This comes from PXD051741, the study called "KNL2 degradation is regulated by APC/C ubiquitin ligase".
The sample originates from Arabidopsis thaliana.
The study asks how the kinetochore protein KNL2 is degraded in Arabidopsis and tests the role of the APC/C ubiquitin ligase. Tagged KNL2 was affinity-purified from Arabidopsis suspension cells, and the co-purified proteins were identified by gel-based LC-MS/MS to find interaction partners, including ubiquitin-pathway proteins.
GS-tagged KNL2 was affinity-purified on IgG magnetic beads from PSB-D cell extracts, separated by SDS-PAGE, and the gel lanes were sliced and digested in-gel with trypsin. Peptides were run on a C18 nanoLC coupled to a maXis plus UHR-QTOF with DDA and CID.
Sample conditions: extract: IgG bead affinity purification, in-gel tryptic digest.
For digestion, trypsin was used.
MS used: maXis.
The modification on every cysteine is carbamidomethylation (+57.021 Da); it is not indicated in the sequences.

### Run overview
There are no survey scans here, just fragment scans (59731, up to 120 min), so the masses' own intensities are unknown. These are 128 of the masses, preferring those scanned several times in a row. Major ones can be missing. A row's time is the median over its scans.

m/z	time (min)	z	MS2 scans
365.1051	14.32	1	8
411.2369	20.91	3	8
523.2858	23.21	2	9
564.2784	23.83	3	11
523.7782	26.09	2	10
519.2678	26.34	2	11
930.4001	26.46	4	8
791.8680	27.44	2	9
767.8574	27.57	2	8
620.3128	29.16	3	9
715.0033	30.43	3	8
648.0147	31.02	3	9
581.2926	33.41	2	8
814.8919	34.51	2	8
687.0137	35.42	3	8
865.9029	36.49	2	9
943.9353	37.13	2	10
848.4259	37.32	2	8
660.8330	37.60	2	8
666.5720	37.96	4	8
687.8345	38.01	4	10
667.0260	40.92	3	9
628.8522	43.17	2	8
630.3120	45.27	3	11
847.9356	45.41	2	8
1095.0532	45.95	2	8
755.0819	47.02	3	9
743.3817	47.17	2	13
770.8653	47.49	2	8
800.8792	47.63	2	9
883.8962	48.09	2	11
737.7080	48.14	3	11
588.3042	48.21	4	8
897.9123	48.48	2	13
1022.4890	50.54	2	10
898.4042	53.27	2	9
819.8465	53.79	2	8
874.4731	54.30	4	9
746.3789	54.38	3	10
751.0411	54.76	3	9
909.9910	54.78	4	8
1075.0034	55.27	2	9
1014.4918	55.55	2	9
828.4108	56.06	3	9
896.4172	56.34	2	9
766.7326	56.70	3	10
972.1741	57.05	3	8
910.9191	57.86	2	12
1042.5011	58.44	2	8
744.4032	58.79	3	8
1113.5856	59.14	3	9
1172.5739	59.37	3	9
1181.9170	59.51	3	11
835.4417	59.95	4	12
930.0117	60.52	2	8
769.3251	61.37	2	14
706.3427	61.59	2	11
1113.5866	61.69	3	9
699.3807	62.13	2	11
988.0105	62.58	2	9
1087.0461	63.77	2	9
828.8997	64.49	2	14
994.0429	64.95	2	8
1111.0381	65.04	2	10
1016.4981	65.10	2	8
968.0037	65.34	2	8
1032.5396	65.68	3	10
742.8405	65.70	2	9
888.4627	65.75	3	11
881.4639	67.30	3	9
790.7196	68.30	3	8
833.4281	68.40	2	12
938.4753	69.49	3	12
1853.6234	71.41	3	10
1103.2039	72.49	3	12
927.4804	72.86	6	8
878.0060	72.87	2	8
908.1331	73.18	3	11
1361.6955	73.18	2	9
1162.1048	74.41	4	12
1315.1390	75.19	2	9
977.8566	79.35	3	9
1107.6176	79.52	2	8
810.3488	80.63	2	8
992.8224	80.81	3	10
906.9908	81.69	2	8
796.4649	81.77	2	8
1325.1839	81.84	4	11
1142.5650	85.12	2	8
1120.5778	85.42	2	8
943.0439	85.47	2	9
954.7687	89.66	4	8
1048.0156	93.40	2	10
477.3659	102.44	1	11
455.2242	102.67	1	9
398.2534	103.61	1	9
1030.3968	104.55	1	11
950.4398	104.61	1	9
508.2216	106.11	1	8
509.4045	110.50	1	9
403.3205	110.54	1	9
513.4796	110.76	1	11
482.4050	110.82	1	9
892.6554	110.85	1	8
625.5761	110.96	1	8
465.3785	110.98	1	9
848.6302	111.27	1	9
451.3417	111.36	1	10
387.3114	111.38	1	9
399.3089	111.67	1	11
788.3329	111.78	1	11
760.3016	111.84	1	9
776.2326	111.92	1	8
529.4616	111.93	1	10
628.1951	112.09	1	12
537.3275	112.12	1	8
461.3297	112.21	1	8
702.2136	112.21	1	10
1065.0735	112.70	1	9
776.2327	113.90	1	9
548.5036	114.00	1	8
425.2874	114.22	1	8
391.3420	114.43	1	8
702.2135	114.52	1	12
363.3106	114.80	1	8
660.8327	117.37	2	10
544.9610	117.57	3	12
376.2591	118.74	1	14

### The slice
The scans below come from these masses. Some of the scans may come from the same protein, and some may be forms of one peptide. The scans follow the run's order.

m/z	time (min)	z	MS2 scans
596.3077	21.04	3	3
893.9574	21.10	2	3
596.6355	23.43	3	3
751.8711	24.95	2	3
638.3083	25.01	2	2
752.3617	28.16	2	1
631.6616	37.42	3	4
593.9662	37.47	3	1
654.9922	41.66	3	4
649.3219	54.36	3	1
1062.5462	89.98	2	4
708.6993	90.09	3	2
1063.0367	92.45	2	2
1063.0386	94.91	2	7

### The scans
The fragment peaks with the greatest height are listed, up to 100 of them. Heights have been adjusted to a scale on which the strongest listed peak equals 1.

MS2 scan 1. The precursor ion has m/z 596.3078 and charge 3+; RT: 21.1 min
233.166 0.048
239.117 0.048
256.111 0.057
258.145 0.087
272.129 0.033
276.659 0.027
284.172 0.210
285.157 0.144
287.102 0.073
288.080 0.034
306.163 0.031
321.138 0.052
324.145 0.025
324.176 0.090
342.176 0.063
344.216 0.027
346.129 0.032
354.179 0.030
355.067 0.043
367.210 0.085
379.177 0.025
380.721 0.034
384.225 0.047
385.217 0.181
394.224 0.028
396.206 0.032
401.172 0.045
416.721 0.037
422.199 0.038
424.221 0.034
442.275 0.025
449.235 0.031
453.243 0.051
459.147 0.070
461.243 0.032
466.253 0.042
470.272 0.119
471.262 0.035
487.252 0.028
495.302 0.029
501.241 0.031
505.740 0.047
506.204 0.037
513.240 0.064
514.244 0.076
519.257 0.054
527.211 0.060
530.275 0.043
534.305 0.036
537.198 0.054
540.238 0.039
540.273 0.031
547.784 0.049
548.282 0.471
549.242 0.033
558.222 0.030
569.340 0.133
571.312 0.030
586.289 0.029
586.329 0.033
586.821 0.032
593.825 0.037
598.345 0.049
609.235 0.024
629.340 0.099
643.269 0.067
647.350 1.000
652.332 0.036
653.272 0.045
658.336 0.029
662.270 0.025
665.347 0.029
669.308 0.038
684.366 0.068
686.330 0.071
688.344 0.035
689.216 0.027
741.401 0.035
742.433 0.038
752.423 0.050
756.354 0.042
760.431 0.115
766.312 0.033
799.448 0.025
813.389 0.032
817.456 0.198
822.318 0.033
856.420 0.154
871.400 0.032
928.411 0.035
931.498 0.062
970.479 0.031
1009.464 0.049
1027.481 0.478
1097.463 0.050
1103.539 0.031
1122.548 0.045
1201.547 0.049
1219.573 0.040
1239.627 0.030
What each peak is: 284.172 -> y(2) +HK; 385.217 -> y(3) +T; 548.282 -> y(4) +Y; 647.350 -> y(5) +V; 324.176 -> y(5)++; 760.431 -> y(6) +I; 380.721 -> y(6)++; 817.456 -> y(7) +G; 931.498 -> y(8) +N; 466.253 -> y(8)++; 1103.539 -> y(10) +GD; 470.272 -> b(5); 569.340 -> b(6) +V; 684.366 -> b(7) +D; 856.420 -> b(9) +GD; 1027.481 -> b(11) +NG; 514.244 -> b(11)++; 1239.627 -> b(13) +IV; 367.210 -> y(3)-H2O; 530.275 -> y(4)-H2O; 629.340 -> y(5)-H2O; 799.448 -> y(7)-H2O; 1201.547 -> y(11)-NH3; 354.179 -> b(4)-NH3; 453.243 -> b(5)-NH3; 276.659 -> b(6)-NH3++; 1009.464 -> b(11)-H2O; 1122.548 -> b(12)-H2O; 442.275 -> a(5); 285.157 -> GQV internal; 288.080 -> DGD internal; 384.225 -> GQVV internal; 501.241 -> VYTH internal
Proposed sequence: GKGQVVDGDNGIVYTHK (very high, 99%)
From: Delta-1-pyrroline-5-carboxylate synthase B (P5CSB, P54888)

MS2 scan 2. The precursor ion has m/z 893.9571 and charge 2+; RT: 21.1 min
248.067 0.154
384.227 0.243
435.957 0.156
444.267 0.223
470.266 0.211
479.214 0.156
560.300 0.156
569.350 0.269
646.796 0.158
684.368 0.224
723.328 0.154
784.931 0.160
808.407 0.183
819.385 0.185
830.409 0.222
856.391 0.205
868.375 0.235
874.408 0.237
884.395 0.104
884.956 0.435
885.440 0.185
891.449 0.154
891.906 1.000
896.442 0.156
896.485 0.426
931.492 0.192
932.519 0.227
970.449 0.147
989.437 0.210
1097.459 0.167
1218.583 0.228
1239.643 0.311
The same neutral mass as scan 1, in a different charge state and at about the same time. Recurring here: scan 1's b(5), b(6), b(7), b(13) and y(8).
What each peak is: 931.492 -> y(8); 1218.583 -> y(11) +DGD; 470.266 -> b(5); 569.350 -> b(6) +V; 684.368 -> b(7) +D; 970.449 -> b(10) +GDN; 1239.643 -> b(13) +GIV; 884.956 -> p-H2O++; 885.440 -> p-NH3++; 384.227 -> GQVV internal
Proposed sequence: GKGQVVDGDNGIVYTHK (high, 90%)
From: Delta-1-pyrroline-5-carboxylate synthase B (P5CSB, P54888)

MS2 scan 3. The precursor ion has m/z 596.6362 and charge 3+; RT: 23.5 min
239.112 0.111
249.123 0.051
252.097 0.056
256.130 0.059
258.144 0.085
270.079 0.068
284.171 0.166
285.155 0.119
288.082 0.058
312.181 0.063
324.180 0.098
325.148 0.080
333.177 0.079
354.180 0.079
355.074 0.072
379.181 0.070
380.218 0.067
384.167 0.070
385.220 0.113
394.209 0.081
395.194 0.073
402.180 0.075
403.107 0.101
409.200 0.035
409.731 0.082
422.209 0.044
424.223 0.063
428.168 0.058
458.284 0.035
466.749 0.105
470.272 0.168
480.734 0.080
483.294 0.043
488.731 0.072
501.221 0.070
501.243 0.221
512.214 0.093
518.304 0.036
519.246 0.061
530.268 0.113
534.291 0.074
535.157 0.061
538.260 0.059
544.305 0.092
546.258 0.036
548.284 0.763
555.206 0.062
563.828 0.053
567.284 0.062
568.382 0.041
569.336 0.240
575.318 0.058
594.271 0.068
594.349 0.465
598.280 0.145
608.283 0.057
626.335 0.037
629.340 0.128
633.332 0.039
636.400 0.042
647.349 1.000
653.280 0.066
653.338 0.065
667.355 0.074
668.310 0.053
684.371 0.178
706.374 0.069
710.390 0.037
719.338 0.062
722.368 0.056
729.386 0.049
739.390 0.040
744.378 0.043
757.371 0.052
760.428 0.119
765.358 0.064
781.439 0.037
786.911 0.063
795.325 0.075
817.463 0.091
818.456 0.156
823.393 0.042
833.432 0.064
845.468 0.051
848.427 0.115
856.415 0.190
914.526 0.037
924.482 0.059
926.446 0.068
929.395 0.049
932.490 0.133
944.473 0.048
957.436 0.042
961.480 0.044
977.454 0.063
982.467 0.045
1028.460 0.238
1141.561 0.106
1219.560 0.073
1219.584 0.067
Against scan 1, this peptide measures about 0.99 Da heavier. The peaks in common include scan 1's b(9), y(2), y(3), y(4), y(5), y(5)++, y(6) and y(7). Shifted by that mass, divided by the ion's charge: scan 1's b(11) to 1028.460, y(8) to 932.490, y(8)++ to 466.749.
What each peak is: 284.171 -> y(2) +HK; 385.220 -> y(3) +T; 548.284 -> y(4) +Y; 647.349 -> y(5) +V; 324.180 -> y(5)++; 760.428 -> y(6) +I; 817.463 -> y(7) +G; 932.490 -> y(8) +N[+0.9840]; 466.749 -> y(8)++; 1219.560 -> y(11) +DGD; 470.272 -> b(5); 569.336 -> b(6) +V; 684.371 -> b(7) +D; 856.415 -> b(9) +GD; 1028.460 -> b(11) +N[+0.9840]G; 1141.561 -> b(12) +I; 530.268 -> y(4)-H2O; 629.340 -> y(5)-H2O; 354.180 -> b(4)-NH3; 285.155 -> GQV internal; 288.082 -> DGD internal; 384.167 -> YTH-H2O internal; 402.180 -> YTH internal; 403.107 -> DGDN[+0.9840] internal; 501.243 -> VYTH internal
Proposed sequence: GKGQVVDGDN[+0.9840]GIVYTHK (high, 90%)
From: Delta-1-pyrroline-5-carboxylate synthase B (P5CSB, P54888)

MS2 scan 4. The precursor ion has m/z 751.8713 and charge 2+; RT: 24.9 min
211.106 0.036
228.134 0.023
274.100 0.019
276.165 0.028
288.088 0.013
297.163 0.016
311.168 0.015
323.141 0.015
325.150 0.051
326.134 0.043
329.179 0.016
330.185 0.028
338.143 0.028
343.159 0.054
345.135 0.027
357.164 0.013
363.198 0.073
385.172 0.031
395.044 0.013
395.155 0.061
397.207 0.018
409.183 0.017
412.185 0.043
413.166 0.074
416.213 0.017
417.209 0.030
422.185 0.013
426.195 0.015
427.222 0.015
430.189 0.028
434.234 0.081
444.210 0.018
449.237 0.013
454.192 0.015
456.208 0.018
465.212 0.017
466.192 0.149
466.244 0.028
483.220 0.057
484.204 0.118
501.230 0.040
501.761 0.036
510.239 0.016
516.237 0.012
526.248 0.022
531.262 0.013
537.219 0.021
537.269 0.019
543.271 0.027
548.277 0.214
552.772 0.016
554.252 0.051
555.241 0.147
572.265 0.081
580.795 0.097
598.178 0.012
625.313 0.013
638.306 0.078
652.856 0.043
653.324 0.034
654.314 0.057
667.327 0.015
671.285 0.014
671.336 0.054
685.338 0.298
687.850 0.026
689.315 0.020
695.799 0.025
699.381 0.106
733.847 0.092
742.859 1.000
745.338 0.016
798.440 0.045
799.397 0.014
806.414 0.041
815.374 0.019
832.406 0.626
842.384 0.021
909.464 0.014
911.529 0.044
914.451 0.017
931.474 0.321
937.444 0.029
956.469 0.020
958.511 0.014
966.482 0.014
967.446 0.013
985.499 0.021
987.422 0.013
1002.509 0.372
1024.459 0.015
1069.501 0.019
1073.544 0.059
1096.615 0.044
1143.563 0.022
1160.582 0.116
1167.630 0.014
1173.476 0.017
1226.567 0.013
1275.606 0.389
What each peak is: 276.165 -> y(2) +TR; 363.198 -> y(3) +S; 434.234 -> y(4) +A; 548.277 -> y(5) +N; 685.338 -> y(6) +H; 832.406 -> y(7) +F; 931.474 -> y(8) +V; 466.244 -> y(8)++; 1002.509 -> y(9) +A; 501.761 -> y(9)++; 1073.544 -> y(10) +A; 537.269 -> y(10)++; 1160.582 -> y(11) +S; 580.795 -> y(11)++; 1275.606 -> y(12) +D; 638.306 -> y(12)++; 687.850 -> y(13)++ +V; 228.134 -> b(2) +QV; 343.159 -> b(3) +D; 430.189 -> b(4) +S; 501.230 -> b(5) +A; 572.265 -> b(6) +A; 671.336 -> b(7) +V; 1069.501 -> b(10) +FHN; 417.209 -> y(4)-NH3; 667.327 -> y(6)-H2O; 815.374 -> y(7)-NH3; 914.451 -> y(8)-NH3; 1143.563 -> y(11)-NH3; 211.106 -> b(2)-NH3; 325.150 -> b(3)-H2O; 326.134 -> b(3)-NH3; 412.185 -> b(4)-H2O; 413.166 -> b(4)-NH3; 483.220 -> b(5)-H2O; 484.204 -> b(5)-NH3; 554.252 -> b(6)-H2O; 555.241 -> b(6)-NH3; 653.324 -> b(7)-H2O; 654.314 -> b(7)-NH3; 937.444 -> b(9)-H2O; 526.248 -> b(10)-H2O++; 742.859 -> p-H2O++; 274.100 -> DSA internal; 329.179 -> SAAV internal
Proposed sequence: QVDSAAVFHNASTR (very high, 99%)
From: Delta-1-pyrroline-5-carboxylate synthase B (P5CSB, P54888) (or a close relative)

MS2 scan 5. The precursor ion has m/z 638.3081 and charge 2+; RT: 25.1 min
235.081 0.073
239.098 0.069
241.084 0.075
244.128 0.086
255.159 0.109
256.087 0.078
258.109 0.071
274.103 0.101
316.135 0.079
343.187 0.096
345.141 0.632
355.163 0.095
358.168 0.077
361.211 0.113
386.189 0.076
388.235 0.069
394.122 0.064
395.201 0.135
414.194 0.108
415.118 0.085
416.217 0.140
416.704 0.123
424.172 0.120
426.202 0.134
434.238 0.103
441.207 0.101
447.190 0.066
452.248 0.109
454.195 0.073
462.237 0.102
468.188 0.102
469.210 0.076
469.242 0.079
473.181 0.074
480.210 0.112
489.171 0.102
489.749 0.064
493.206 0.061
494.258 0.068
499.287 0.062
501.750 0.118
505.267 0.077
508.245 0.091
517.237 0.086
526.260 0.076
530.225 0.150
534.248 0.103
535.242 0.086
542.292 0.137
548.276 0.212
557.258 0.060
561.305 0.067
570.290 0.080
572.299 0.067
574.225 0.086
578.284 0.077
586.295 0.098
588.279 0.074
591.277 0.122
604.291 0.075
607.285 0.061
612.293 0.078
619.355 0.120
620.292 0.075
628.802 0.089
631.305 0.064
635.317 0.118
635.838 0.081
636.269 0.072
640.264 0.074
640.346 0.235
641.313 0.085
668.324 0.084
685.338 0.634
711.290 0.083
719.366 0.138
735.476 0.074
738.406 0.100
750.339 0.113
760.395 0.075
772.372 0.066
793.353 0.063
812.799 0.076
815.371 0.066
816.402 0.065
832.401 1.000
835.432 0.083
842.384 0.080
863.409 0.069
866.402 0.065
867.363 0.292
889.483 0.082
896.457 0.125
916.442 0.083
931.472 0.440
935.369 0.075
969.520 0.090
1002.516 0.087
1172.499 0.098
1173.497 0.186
Against scan 4, this peptide measures about 227.13 Da lighter. Recurring here: scan 4's y(4), y(5), y(6), y(7), y(8), y(9) and y(9)++. Shifted by that mass: scan 4's b(5) to 274.103 (b(3) here), b(6) to 345.141 (b(4) here), b(10) to 842.384 (b(8) here).
What each peak is: 434.238 -> y(4); 548.276 -> y(5) +N; 685.338 -> y(6) +H; 832.401 -> y(7) +F; 416.704 -> y(7)++; 931.472 -> y(8) +V; 1002.516 -> y(9) +A; 501.750 -> y(9)++; 274.103 -> b(3) +DSA; 345.141 -> b(4) +A; 591.277 -> b(6) +VF; 842.384 -> b(8) +HN; 416.217 -> y(4)-H2O; 668.324 -> y(6)-NH3; 815.371 -> y(7)-NH3; 426.202 -> b(5)-H2O
Proposed sequence: DSAAVFHNASTR (very high, 99%)
From: Delta-1-pyrroline-5-carboxylate synthase B (P5CSB, P54888) (or a close relative)

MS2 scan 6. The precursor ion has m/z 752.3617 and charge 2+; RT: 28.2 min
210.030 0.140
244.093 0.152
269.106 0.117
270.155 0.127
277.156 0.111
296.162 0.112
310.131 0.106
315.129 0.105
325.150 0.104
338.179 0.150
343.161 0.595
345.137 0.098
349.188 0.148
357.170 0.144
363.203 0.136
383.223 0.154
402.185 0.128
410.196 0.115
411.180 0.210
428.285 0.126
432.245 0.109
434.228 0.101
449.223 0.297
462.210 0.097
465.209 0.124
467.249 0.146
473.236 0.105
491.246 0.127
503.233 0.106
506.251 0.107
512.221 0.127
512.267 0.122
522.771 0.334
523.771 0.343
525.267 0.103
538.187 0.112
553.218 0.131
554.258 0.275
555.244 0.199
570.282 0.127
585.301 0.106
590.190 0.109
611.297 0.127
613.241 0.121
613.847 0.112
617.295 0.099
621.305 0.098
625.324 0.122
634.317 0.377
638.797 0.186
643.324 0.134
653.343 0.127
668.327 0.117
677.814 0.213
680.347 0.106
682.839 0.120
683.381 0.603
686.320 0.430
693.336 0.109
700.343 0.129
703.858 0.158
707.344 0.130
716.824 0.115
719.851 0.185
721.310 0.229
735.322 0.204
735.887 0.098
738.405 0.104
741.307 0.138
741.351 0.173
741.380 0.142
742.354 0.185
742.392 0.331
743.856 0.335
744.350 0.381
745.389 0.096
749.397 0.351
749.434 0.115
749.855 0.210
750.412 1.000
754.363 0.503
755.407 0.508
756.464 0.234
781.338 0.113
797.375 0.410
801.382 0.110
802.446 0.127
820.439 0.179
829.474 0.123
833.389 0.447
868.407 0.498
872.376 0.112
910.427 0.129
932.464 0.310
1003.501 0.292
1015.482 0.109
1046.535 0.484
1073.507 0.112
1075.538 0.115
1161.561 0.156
Compared with scan 4, this peptide measures about 0.98 Da heavier. Recurring here: that scan's b(3), y(3) and y(4). Moved by the same mass: scan 4's y(6) to 686.320, y(7) to 833.389, y(8) to 932.464, y(9) to 1003.501, y(11) to 1161.561.
What each peak is: 363.203 -> y(3) +STR; 434.228 -> y(4) +A; 686.320 -> y(6) +HN[+0.9840]; 833.389 -> y(7) +F; 932.464 -> y(8) +V; 1003.501 -> y(9) +A; 1161.561 -> y(11) +SA; 638.797 -> y(12)++ +D; 343.161 -> b(3) +QVD; 325.150 -> b(3)-H2O; 554.258 -> b(6)-H2O; 555.244 -> b(6)-NH3; 801.382 -> b(8)-NH3; 743.856 -> p-NH3++
Proposed sequence: QVDSAAVFHN[+0.9840]ASTR (high, 95%)
From: Delta-1-pyrroline-5-carboxylate synthase B (P5CSB, P54888) (or a close relative)

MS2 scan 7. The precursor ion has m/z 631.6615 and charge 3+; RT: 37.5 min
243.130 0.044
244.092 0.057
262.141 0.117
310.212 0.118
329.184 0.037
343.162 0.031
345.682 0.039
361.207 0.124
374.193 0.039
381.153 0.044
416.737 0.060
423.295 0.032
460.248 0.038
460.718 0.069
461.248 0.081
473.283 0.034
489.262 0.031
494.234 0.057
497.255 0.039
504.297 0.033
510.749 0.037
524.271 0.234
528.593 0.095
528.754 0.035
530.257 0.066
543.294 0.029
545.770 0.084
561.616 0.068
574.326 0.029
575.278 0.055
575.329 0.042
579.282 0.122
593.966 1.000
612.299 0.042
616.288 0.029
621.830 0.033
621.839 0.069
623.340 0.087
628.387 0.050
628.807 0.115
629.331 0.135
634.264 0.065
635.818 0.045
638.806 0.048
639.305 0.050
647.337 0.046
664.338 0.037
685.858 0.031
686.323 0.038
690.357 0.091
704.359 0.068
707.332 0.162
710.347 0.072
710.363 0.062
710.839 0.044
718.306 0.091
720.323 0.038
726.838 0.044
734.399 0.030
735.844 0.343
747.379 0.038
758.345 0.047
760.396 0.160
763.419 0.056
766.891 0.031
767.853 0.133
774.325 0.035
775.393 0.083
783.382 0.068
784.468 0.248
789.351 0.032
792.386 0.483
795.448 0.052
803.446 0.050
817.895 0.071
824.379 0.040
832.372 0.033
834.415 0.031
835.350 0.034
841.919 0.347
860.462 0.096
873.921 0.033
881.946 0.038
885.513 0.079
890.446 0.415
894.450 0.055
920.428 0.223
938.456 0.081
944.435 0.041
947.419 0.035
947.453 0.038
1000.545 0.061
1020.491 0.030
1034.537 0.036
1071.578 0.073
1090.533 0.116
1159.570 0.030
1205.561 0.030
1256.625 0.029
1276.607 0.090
What each peak is: 262.141 -> y(2) +DK; 361.207 -> y(3) +V; 524.271 -> y(4) +Y; 623.340 -> y(5) +V; 760.396 -> y(6) +H; 920.428 -> y(7) +C; 460.718 -> y(7)++; 1090.533 -> y(9) +GI; 545.770 -> y(9)++; 1205.561 -> y(10) +D; 1276.607 -> y(11) +A; 638.806 -> y(11)++; 707.332 -> y(12)++ +H; 735.844 -> y(13)++ +G; 792.386 -> y(14)++ +L; 528.593 -> y(14)+++; 841.919 -> y(15)++ +V; 561.616 -> y(15)+++; 890.446 -> y(16)++ +P; 593.966 -> y(16)+++; 310.212 -> b(3) +IPV; 423.295 -> b(4) +L; 803.446 -> b(8); 860.462 -> b(9) +G; 635.818 -> b(12)++ +ICH; 766.891 -> b(14)++ +VY; 726.838 -> y(13)-H2O++; 783.382 -> y(14)-H2O++; 244.092 -> ADG internal; 381.153 -> GHAD internal; 575.329 -> PVLGHA internal; 639.305 -> y(11)++ isotope
Proposed sequence: IPVLGHADGICHVYVDK (very high, 99%)
From: Delta-1-pyrroline-5-carboxylate synthase B (P5CSB, P54888) (or a close relative)

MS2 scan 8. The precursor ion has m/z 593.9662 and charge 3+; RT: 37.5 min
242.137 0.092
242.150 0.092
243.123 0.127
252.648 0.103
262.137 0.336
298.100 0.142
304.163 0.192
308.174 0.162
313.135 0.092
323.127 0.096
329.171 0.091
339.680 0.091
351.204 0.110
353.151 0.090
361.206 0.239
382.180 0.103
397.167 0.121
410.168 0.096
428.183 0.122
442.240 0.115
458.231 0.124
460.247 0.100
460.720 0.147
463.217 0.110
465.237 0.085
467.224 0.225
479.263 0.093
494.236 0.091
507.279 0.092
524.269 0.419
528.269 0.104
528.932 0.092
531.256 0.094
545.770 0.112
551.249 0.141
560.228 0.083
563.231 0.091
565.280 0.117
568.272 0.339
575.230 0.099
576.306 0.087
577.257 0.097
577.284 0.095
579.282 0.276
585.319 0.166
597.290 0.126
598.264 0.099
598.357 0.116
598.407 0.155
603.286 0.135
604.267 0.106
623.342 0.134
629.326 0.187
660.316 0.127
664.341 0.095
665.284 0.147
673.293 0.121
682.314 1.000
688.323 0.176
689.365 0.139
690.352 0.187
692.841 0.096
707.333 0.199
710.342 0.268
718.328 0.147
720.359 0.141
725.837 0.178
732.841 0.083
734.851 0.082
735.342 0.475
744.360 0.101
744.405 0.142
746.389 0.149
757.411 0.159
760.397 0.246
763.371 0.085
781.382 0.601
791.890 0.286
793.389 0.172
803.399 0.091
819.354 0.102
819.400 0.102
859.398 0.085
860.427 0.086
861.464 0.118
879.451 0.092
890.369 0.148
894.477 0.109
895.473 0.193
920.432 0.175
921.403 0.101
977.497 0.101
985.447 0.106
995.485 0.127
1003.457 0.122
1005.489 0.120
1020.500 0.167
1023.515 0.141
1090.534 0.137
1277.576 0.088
Compared with scan 7, this peptide measures about 113.09 Da lighter. Shared peaks include that scan's y(4), y(5), y(6), y(7), y(7)++, y(9), y(9)++ and y(12)++. Shifted by that mass, divided by the ion's charge: that scan's b(8) to 690.352 (b(7) here), b(12)++ to 579.282 (b(11)++ here), b(14)++ to 710.342 (b(13)++ here).
What each peak is: 262.137 -> y(2) +DK; 361.206 -> y(3) +V; 524.269 -> y(4) +Y; 623.342 -> y(5) +V; 760.397 -> y(6) +H; 920.432 -> y(7) +C; 460.720 -> y(7)++; 1090.534 -> y(9) +GI; 545.770 -> y(9)++; 603.286 -> y(10)++ +D; 707.333 -> y(12)++ +HA; 252.648 -> b(5)++; 690.352 -> b(7) +AD; 1020.500 -> b(10) +GIC; 579.282 -> b(11)++ +H; 710.342 -> b(13)++ +VY; 308.174 -> LGH internal; 397.167 -> CHV internal; 560.228 -> CHVY internal
Proposed sequence: PVLGHADGICHVYVDK (very high, 99%)
From: Delta-1-pyrroline-5-carboxylate synthase B (P5CSB, P54888) (or a close relative)

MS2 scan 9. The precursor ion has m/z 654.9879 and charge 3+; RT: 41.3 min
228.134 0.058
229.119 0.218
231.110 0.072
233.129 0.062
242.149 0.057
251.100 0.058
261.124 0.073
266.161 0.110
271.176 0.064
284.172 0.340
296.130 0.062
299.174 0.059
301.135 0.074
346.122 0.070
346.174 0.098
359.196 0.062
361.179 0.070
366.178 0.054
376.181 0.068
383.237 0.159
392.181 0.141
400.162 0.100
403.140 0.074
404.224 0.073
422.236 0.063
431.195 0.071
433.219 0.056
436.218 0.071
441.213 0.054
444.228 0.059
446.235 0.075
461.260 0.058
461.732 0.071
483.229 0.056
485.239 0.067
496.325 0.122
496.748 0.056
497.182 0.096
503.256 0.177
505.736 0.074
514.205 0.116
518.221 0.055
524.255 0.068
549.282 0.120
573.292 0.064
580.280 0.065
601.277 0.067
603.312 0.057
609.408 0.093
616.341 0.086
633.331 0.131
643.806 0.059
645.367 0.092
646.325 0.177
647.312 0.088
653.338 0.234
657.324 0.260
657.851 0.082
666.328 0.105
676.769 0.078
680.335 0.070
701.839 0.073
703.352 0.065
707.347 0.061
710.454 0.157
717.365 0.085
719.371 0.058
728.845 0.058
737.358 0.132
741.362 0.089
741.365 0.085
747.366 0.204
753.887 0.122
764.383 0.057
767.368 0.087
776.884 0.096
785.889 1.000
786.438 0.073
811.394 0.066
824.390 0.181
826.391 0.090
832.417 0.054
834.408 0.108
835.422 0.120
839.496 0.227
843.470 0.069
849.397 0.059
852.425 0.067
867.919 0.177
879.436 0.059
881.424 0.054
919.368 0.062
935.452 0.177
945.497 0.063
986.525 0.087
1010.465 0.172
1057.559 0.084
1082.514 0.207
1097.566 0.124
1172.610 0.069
What each peak is: 284.172 -> y(2) +HK; 383.237 -> y(3) +V; 496.325 -> y(4) +L; 609.408 -> y(5) +L; 710.454 -> y(6) +T; 839.496 -> y(7) +E; 986.525 -> y(8) +M[+15.9949]; 1057.559 -> y(9) +A; 666.328 -> y(11)++ +CN; 701.839 -> y(12)++ +A; 737.358 -> y(13)++ +A; 785.889 -> y(14)++ +P; 229.119 -> b(2) +LD; 392.181 -> b(3) +Y; 266.161 -> y(2)-H2O; 657.324 -> y(11)-H2O++; 728.845 -> y(13)-NH3++; 753.887 -> y(14)-CH4SO++; 776.884 -> y(14)-H2O++; 400.162 -> PAAC internal; 514.205 -> PAACN internal
Proposed sequence: LDYPAACNAM[+15.9949]ETLLVHK via the M+1 peak (very high, 99%)
From: Delta-1-pyrroline-5-carboxylate synthase B (P5CSB, P54888) (or a close relative)

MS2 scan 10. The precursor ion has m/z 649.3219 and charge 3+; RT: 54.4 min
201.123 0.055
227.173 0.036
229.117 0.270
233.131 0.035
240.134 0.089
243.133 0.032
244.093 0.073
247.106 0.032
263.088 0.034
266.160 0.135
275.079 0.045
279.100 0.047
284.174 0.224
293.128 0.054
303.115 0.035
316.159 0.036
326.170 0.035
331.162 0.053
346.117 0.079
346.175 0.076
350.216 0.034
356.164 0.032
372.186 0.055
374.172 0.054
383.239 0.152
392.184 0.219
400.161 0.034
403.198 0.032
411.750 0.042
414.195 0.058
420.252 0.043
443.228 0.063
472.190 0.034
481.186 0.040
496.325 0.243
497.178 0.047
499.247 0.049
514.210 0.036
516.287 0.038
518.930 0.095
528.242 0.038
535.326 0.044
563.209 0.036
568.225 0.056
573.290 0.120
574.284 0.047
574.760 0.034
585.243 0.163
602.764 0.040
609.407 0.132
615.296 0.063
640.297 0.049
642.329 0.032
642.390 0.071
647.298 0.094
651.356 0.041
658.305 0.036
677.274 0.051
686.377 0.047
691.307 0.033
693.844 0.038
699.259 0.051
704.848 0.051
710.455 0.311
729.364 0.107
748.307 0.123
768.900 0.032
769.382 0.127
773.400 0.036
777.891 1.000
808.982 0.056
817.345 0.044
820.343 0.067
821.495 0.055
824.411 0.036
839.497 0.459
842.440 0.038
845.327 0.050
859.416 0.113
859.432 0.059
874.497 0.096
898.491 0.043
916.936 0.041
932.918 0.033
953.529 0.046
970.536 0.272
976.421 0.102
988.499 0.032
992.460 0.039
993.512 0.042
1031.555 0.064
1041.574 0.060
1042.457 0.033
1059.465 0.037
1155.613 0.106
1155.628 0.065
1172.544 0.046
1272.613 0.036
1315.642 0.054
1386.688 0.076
What each peak is: 284.174 -> y(2) +HK; 383.239 -> y(3) +V; 496.325 -> y(4) +L; 609.407 -> y(5) +L; 710.455 -> y(6) +T; 839.497 -> y(7) +E; 420.252 -> y(7)++; 970.536 -> y(8) +M; 1041.574 -> y(9) +A; 1155.613 -> y(10) +N; 1315.642 -> y(11) +C; 1386.688 -> y(12) +A; 693.844 -> y(12)++; 729.364 -> y(13)++ +A; 777.891 -> y(14)++ +P; 518.930 -> y(14)+++; 859.416 -> y(15)++ +Y; 916.936 -> y(16)++ +D; 229.117 -> b(2) +LD; 392.184 -> b(3) +Y; 976.421 -> b(9); 266.160 -> y(2)-H2O; 769.382 -> y(14)-NH3++; 374.172 -> b(3)-H2O; 201.123 -> a(2); 227.173 -> LL internal; 240.134 -> PAA internal; 275.079 -> CN internal; 279.100 -> DY internal; 346.117 -> ACN internal; 350.216 -> LVH internal; 400.161 -> PAAC internal; 403.198 -> YPAA internal; 514.210 -> PAACN internal; 585.243 -> PAACNA internal
Proposed sequence: LDYPAACNAMETLLVHK (very high, 99%)
From: Delta-1-pyrroline-5-carboxylate synthase B (P5CSB, P54888) (or a close relative)

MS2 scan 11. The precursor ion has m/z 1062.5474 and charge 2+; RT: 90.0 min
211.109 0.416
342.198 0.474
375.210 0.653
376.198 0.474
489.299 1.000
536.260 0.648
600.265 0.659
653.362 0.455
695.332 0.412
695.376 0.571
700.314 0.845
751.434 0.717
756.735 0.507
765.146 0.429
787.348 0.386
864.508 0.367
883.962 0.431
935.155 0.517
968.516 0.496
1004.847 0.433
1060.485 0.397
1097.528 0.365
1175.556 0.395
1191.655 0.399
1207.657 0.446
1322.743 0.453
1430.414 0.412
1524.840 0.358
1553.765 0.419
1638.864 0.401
What each peak is: 489.299 -> y(4); 751.434 -> y(6) +YV; 864.508 -> y(7) +I; 1207.657 -> y(10) +DDL; 1524.840 -> y(13) +GFL; 1638.864 -> y(14) +N; 883.962 -> y(15)++ +Q; 600.265 -> b(5); 211.109 -> b(2)-H2O; 342.198 -> DLI internal
Proposed sequence: DLEQNGFLDDLIYVLQTK (high, 90%)
From: Delta-1-pyrroline-5-carboxylate synthase B (P5CSB, P54888)

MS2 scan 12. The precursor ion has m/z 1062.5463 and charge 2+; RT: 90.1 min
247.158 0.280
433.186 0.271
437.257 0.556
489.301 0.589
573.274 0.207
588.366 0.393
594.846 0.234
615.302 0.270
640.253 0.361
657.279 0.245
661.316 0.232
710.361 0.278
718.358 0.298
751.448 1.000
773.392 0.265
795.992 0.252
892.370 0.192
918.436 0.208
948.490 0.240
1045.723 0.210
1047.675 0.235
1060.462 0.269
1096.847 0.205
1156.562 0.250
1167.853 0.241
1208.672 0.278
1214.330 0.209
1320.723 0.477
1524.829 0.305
Same precursor as scan 11 and at about the same time. The peaks in common include that scan's y(4), y(6) and y(13).
What each peak is: 489.301 -> y(4); 588.366 -> y(5) +V; 751.448 -> y(6) +Y; 1320.723 -> y(11); 1524.829 -> y(13) +GF; 948.490 -> y(16)++ +EQN; 657.279 -> b(6); 640.253 -> b(6)-NH3
Proposed sequence: DLEQNGFLDDLIYVLQTK (high, 90%)
From: Delta-1-pyrroline-5-carboxylate synthase B (P5CSB, P54888)

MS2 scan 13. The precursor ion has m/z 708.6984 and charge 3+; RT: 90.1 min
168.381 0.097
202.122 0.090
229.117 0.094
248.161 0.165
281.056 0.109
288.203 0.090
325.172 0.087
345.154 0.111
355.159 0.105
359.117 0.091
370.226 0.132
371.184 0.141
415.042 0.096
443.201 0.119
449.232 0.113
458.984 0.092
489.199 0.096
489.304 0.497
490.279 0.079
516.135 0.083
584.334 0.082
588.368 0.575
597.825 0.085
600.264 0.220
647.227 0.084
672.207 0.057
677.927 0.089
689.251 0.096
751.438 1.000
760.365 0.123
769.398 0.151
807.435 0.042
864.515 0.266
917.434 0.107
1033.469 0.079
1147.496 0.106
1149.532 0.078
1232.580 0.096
Same neutral mass as scan 12, at another charge and at about the same time. Recurring here: that scan's y(4), y(5) and y(6).
What each peak is: 248.161 -> y(2) +TK; 489.304 -> y(4) +LQ; 588.368 -> y(5) +V; 751.438 -> y(6) +Y; 864.515 -> y(7) +I; 229.117 -> b(2) +DL; 600.264 -> b(5) +EQN; 917.434 -> b(8) +GFL; 1147.496 -> b(10) +DD
Proposed sequence: DLEQNGFLDDLIYVLQTK (very high, 99%)
From: Delta-1-pyrroline-5-carboxylate synthase B (P5CSB, P54888)

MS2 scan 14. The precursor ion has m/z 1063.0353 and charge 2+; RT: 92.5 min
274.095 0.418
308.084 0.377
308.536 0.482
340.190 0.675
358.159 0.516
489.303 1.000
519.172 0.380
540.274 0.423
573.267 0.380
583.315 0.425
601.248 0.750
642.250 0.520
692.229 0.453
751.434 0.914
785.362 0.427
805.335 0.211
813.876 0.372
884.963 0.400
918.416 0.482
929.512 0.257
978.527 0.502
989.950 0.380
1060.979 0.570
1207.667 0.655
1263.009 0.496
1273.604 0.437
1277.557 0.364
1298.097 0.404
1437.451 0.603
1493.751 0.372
Compared with scan 11, this peptide measures about 0.98 Da heavier. Recurring here: that scan's y(4), y(6) and y(10). Shifted by that mass: that scan's b(5) to 601.248.
What each peak is: 489.303 -> y(4); 751.434 -> y(6) +YV; 1207.667 -> y(10); 358.159 -> b(3) +DLE; 601.248 -> b(5) +QN[+0.9840]; 805.335 -> b(7) +GF; 918.416 -> b(8) +L
Proposed sequence: DLEQN[+0.9840]GFLDDLIYVLQTK (moderate, 75%); else another sequence or form (very low, 25%)
From: Delta-1-pyrroline-5-carboxylate synthase B (P5CSB, P54888), if the peptide is right

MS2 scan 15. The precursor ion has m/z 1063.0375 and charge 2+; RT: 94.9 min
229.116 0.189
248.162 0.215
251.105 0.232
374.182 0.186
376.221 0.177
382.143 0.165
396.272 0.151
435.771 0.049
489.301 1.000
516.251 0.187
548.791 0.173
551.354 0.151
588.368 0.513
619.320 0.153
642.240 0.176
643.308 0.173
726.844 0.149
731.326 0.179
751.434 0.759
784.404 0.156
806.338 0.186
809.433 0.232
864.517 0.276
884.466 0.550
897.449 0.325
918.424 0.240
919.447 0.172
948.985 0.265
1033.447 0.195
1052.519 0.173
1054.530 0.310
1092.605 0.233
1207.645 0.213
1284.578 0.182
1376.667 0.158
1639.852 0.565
Relative to scan 11, this peptide measures about 0.98 Da heavier. Recurring here: scan 11's y(4), y(6), y(7) and y(10). Shifted by that mass, divided by the ion's charge: scan 11's y(14) to 1639.852, y(15)++ to 884.466.
What each peak is: 248.162 -> y(2) +TK; 376.221 -> y(3) +Q; 489.301 -> y(4) +L; 588.368 -> y(5) +V; 751.434 -> y(6) +Y; 864.517 -> y(7) +I; 1207.645 -> y(10) +DDL; 1639.852 -> y(14); 884.466 -> y(15)++ +Q; 948.985 -> y(16)++ +E; 229.116 -> b(2) +DL; 918.424 -> b(8); 1033.447 -> b(9) +D; 1054.530 -> p-NH3++
Proposed sequence: DLEQN[+0.9840]GFLDDLIYVLQTK (high, 95%)
From: Delta-1-pyrroline-5-carboxylate synthase B (P5CSB, P54888)

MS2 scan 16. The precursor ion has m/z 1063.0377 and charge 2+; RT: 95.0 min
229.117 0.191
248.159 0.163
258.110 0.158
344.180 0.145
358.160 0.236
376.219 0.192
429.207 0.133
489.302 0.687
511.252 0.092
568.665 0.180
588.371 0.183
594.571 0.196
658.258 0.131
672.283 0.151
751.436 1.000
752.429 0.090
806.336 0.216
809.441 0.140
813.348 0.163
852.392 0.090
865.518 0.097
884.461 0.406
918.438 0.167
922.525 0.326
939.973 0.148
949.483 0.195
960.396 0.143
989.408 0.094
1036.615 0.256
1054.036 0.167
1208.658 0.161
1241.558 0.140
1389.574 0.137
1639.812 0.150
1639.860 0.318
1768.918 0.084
The same precursor as scan 15 and at about the same time. Shared peaks include scan 15's b(2), y(2), y(3), y(4), y(5), y(6), y(14) and y(15)++.
What each peak is: 248.159 -> y(2) +TK; 376.219 -> y(3) +Q; 489.302 -> y(4) +L; 588.371 -> y(5) +V; 751.436 -> y(6) +Y; 1639.860 -> y(14); 884.461 -> y(15)++ +Q; 229.117 -> b(2) +DL; 358.160 -> b(3) +E; 658.258 -> b(6) +QN[+0.9840]G; 939.973 -> y(16)-H2O++; 1054.036 -> p-H2O++; 258.110 -> EQ internal
Proposed sequence: DLEQN[+0.9840]GFLDDLIYVLQTK (moderate, 70%); else another sequence or form (very low, 30%)
From: Delta-1-pyrroline-5-carboxylate synthase B (P5CSB, P54888), if the peptide is right

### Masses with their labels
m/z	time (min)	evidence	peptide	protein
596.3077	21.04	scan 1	GKGQVVDGDNGIVYTHK	P5CSB
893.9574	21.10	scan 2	GKGQVVDGDNGIVYTHK	P5CSB
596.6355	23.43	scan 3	GKGQVVDGDN[+0.9840]GIVYTHK	P5CSB
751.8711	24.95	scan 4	QVDSAAVFHNASTR	P5CSB (or a close relative)
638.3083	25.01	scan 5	DSAAVFHNASTR	P5CSB (or a close relative)
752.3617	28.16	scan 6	QVDSAAVFHN[+0.9840]ASTR	P5CSB (or a close relative)
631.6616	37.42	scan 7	IPVLGHADGICHVYVDK	P5CSB (or a close relative)
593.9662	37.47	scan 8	PVLGHADGICHVYVDK	P5CSB (or a close relative)
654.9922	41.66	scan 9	LDYPAACNAM[+15.9949]ETLLVHK via the M+1 peak	P5CSB (or a close relative)
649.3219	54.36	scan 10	LDYPAACNAMETLLVHK	P5CSB (or a close relative)
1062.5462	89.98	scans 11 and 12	DLEQNGFLDDLIYVLQTK	P5CSB
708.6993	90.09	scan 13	DLEQNGFLDDLIYVLQTK	P5CSB
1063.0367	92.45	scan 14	DLEQN[+0.9840]GFLDDLIYVLQTK (uncertain)	P5CSB, if the peptide is right
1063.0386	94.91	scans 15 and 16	DLEQN[+0.9840]GFLDDLIYVLQTK	P5CSB

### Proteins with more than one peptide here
- Scans 1, 2, 3, 4, 5, 6, 7, 8, 9, 10, 11, 12, 13 and 15: 7 peptides of Delta-1-pyrroline-5-carboxylate synthase B (P5CSB, P54888). These scans cover residues 505-521, 537-571, 642-655 and 695-711 of its 726 residues. 5 of the peptides could also come from a close relative. Scans 14 and 16 may belong here too.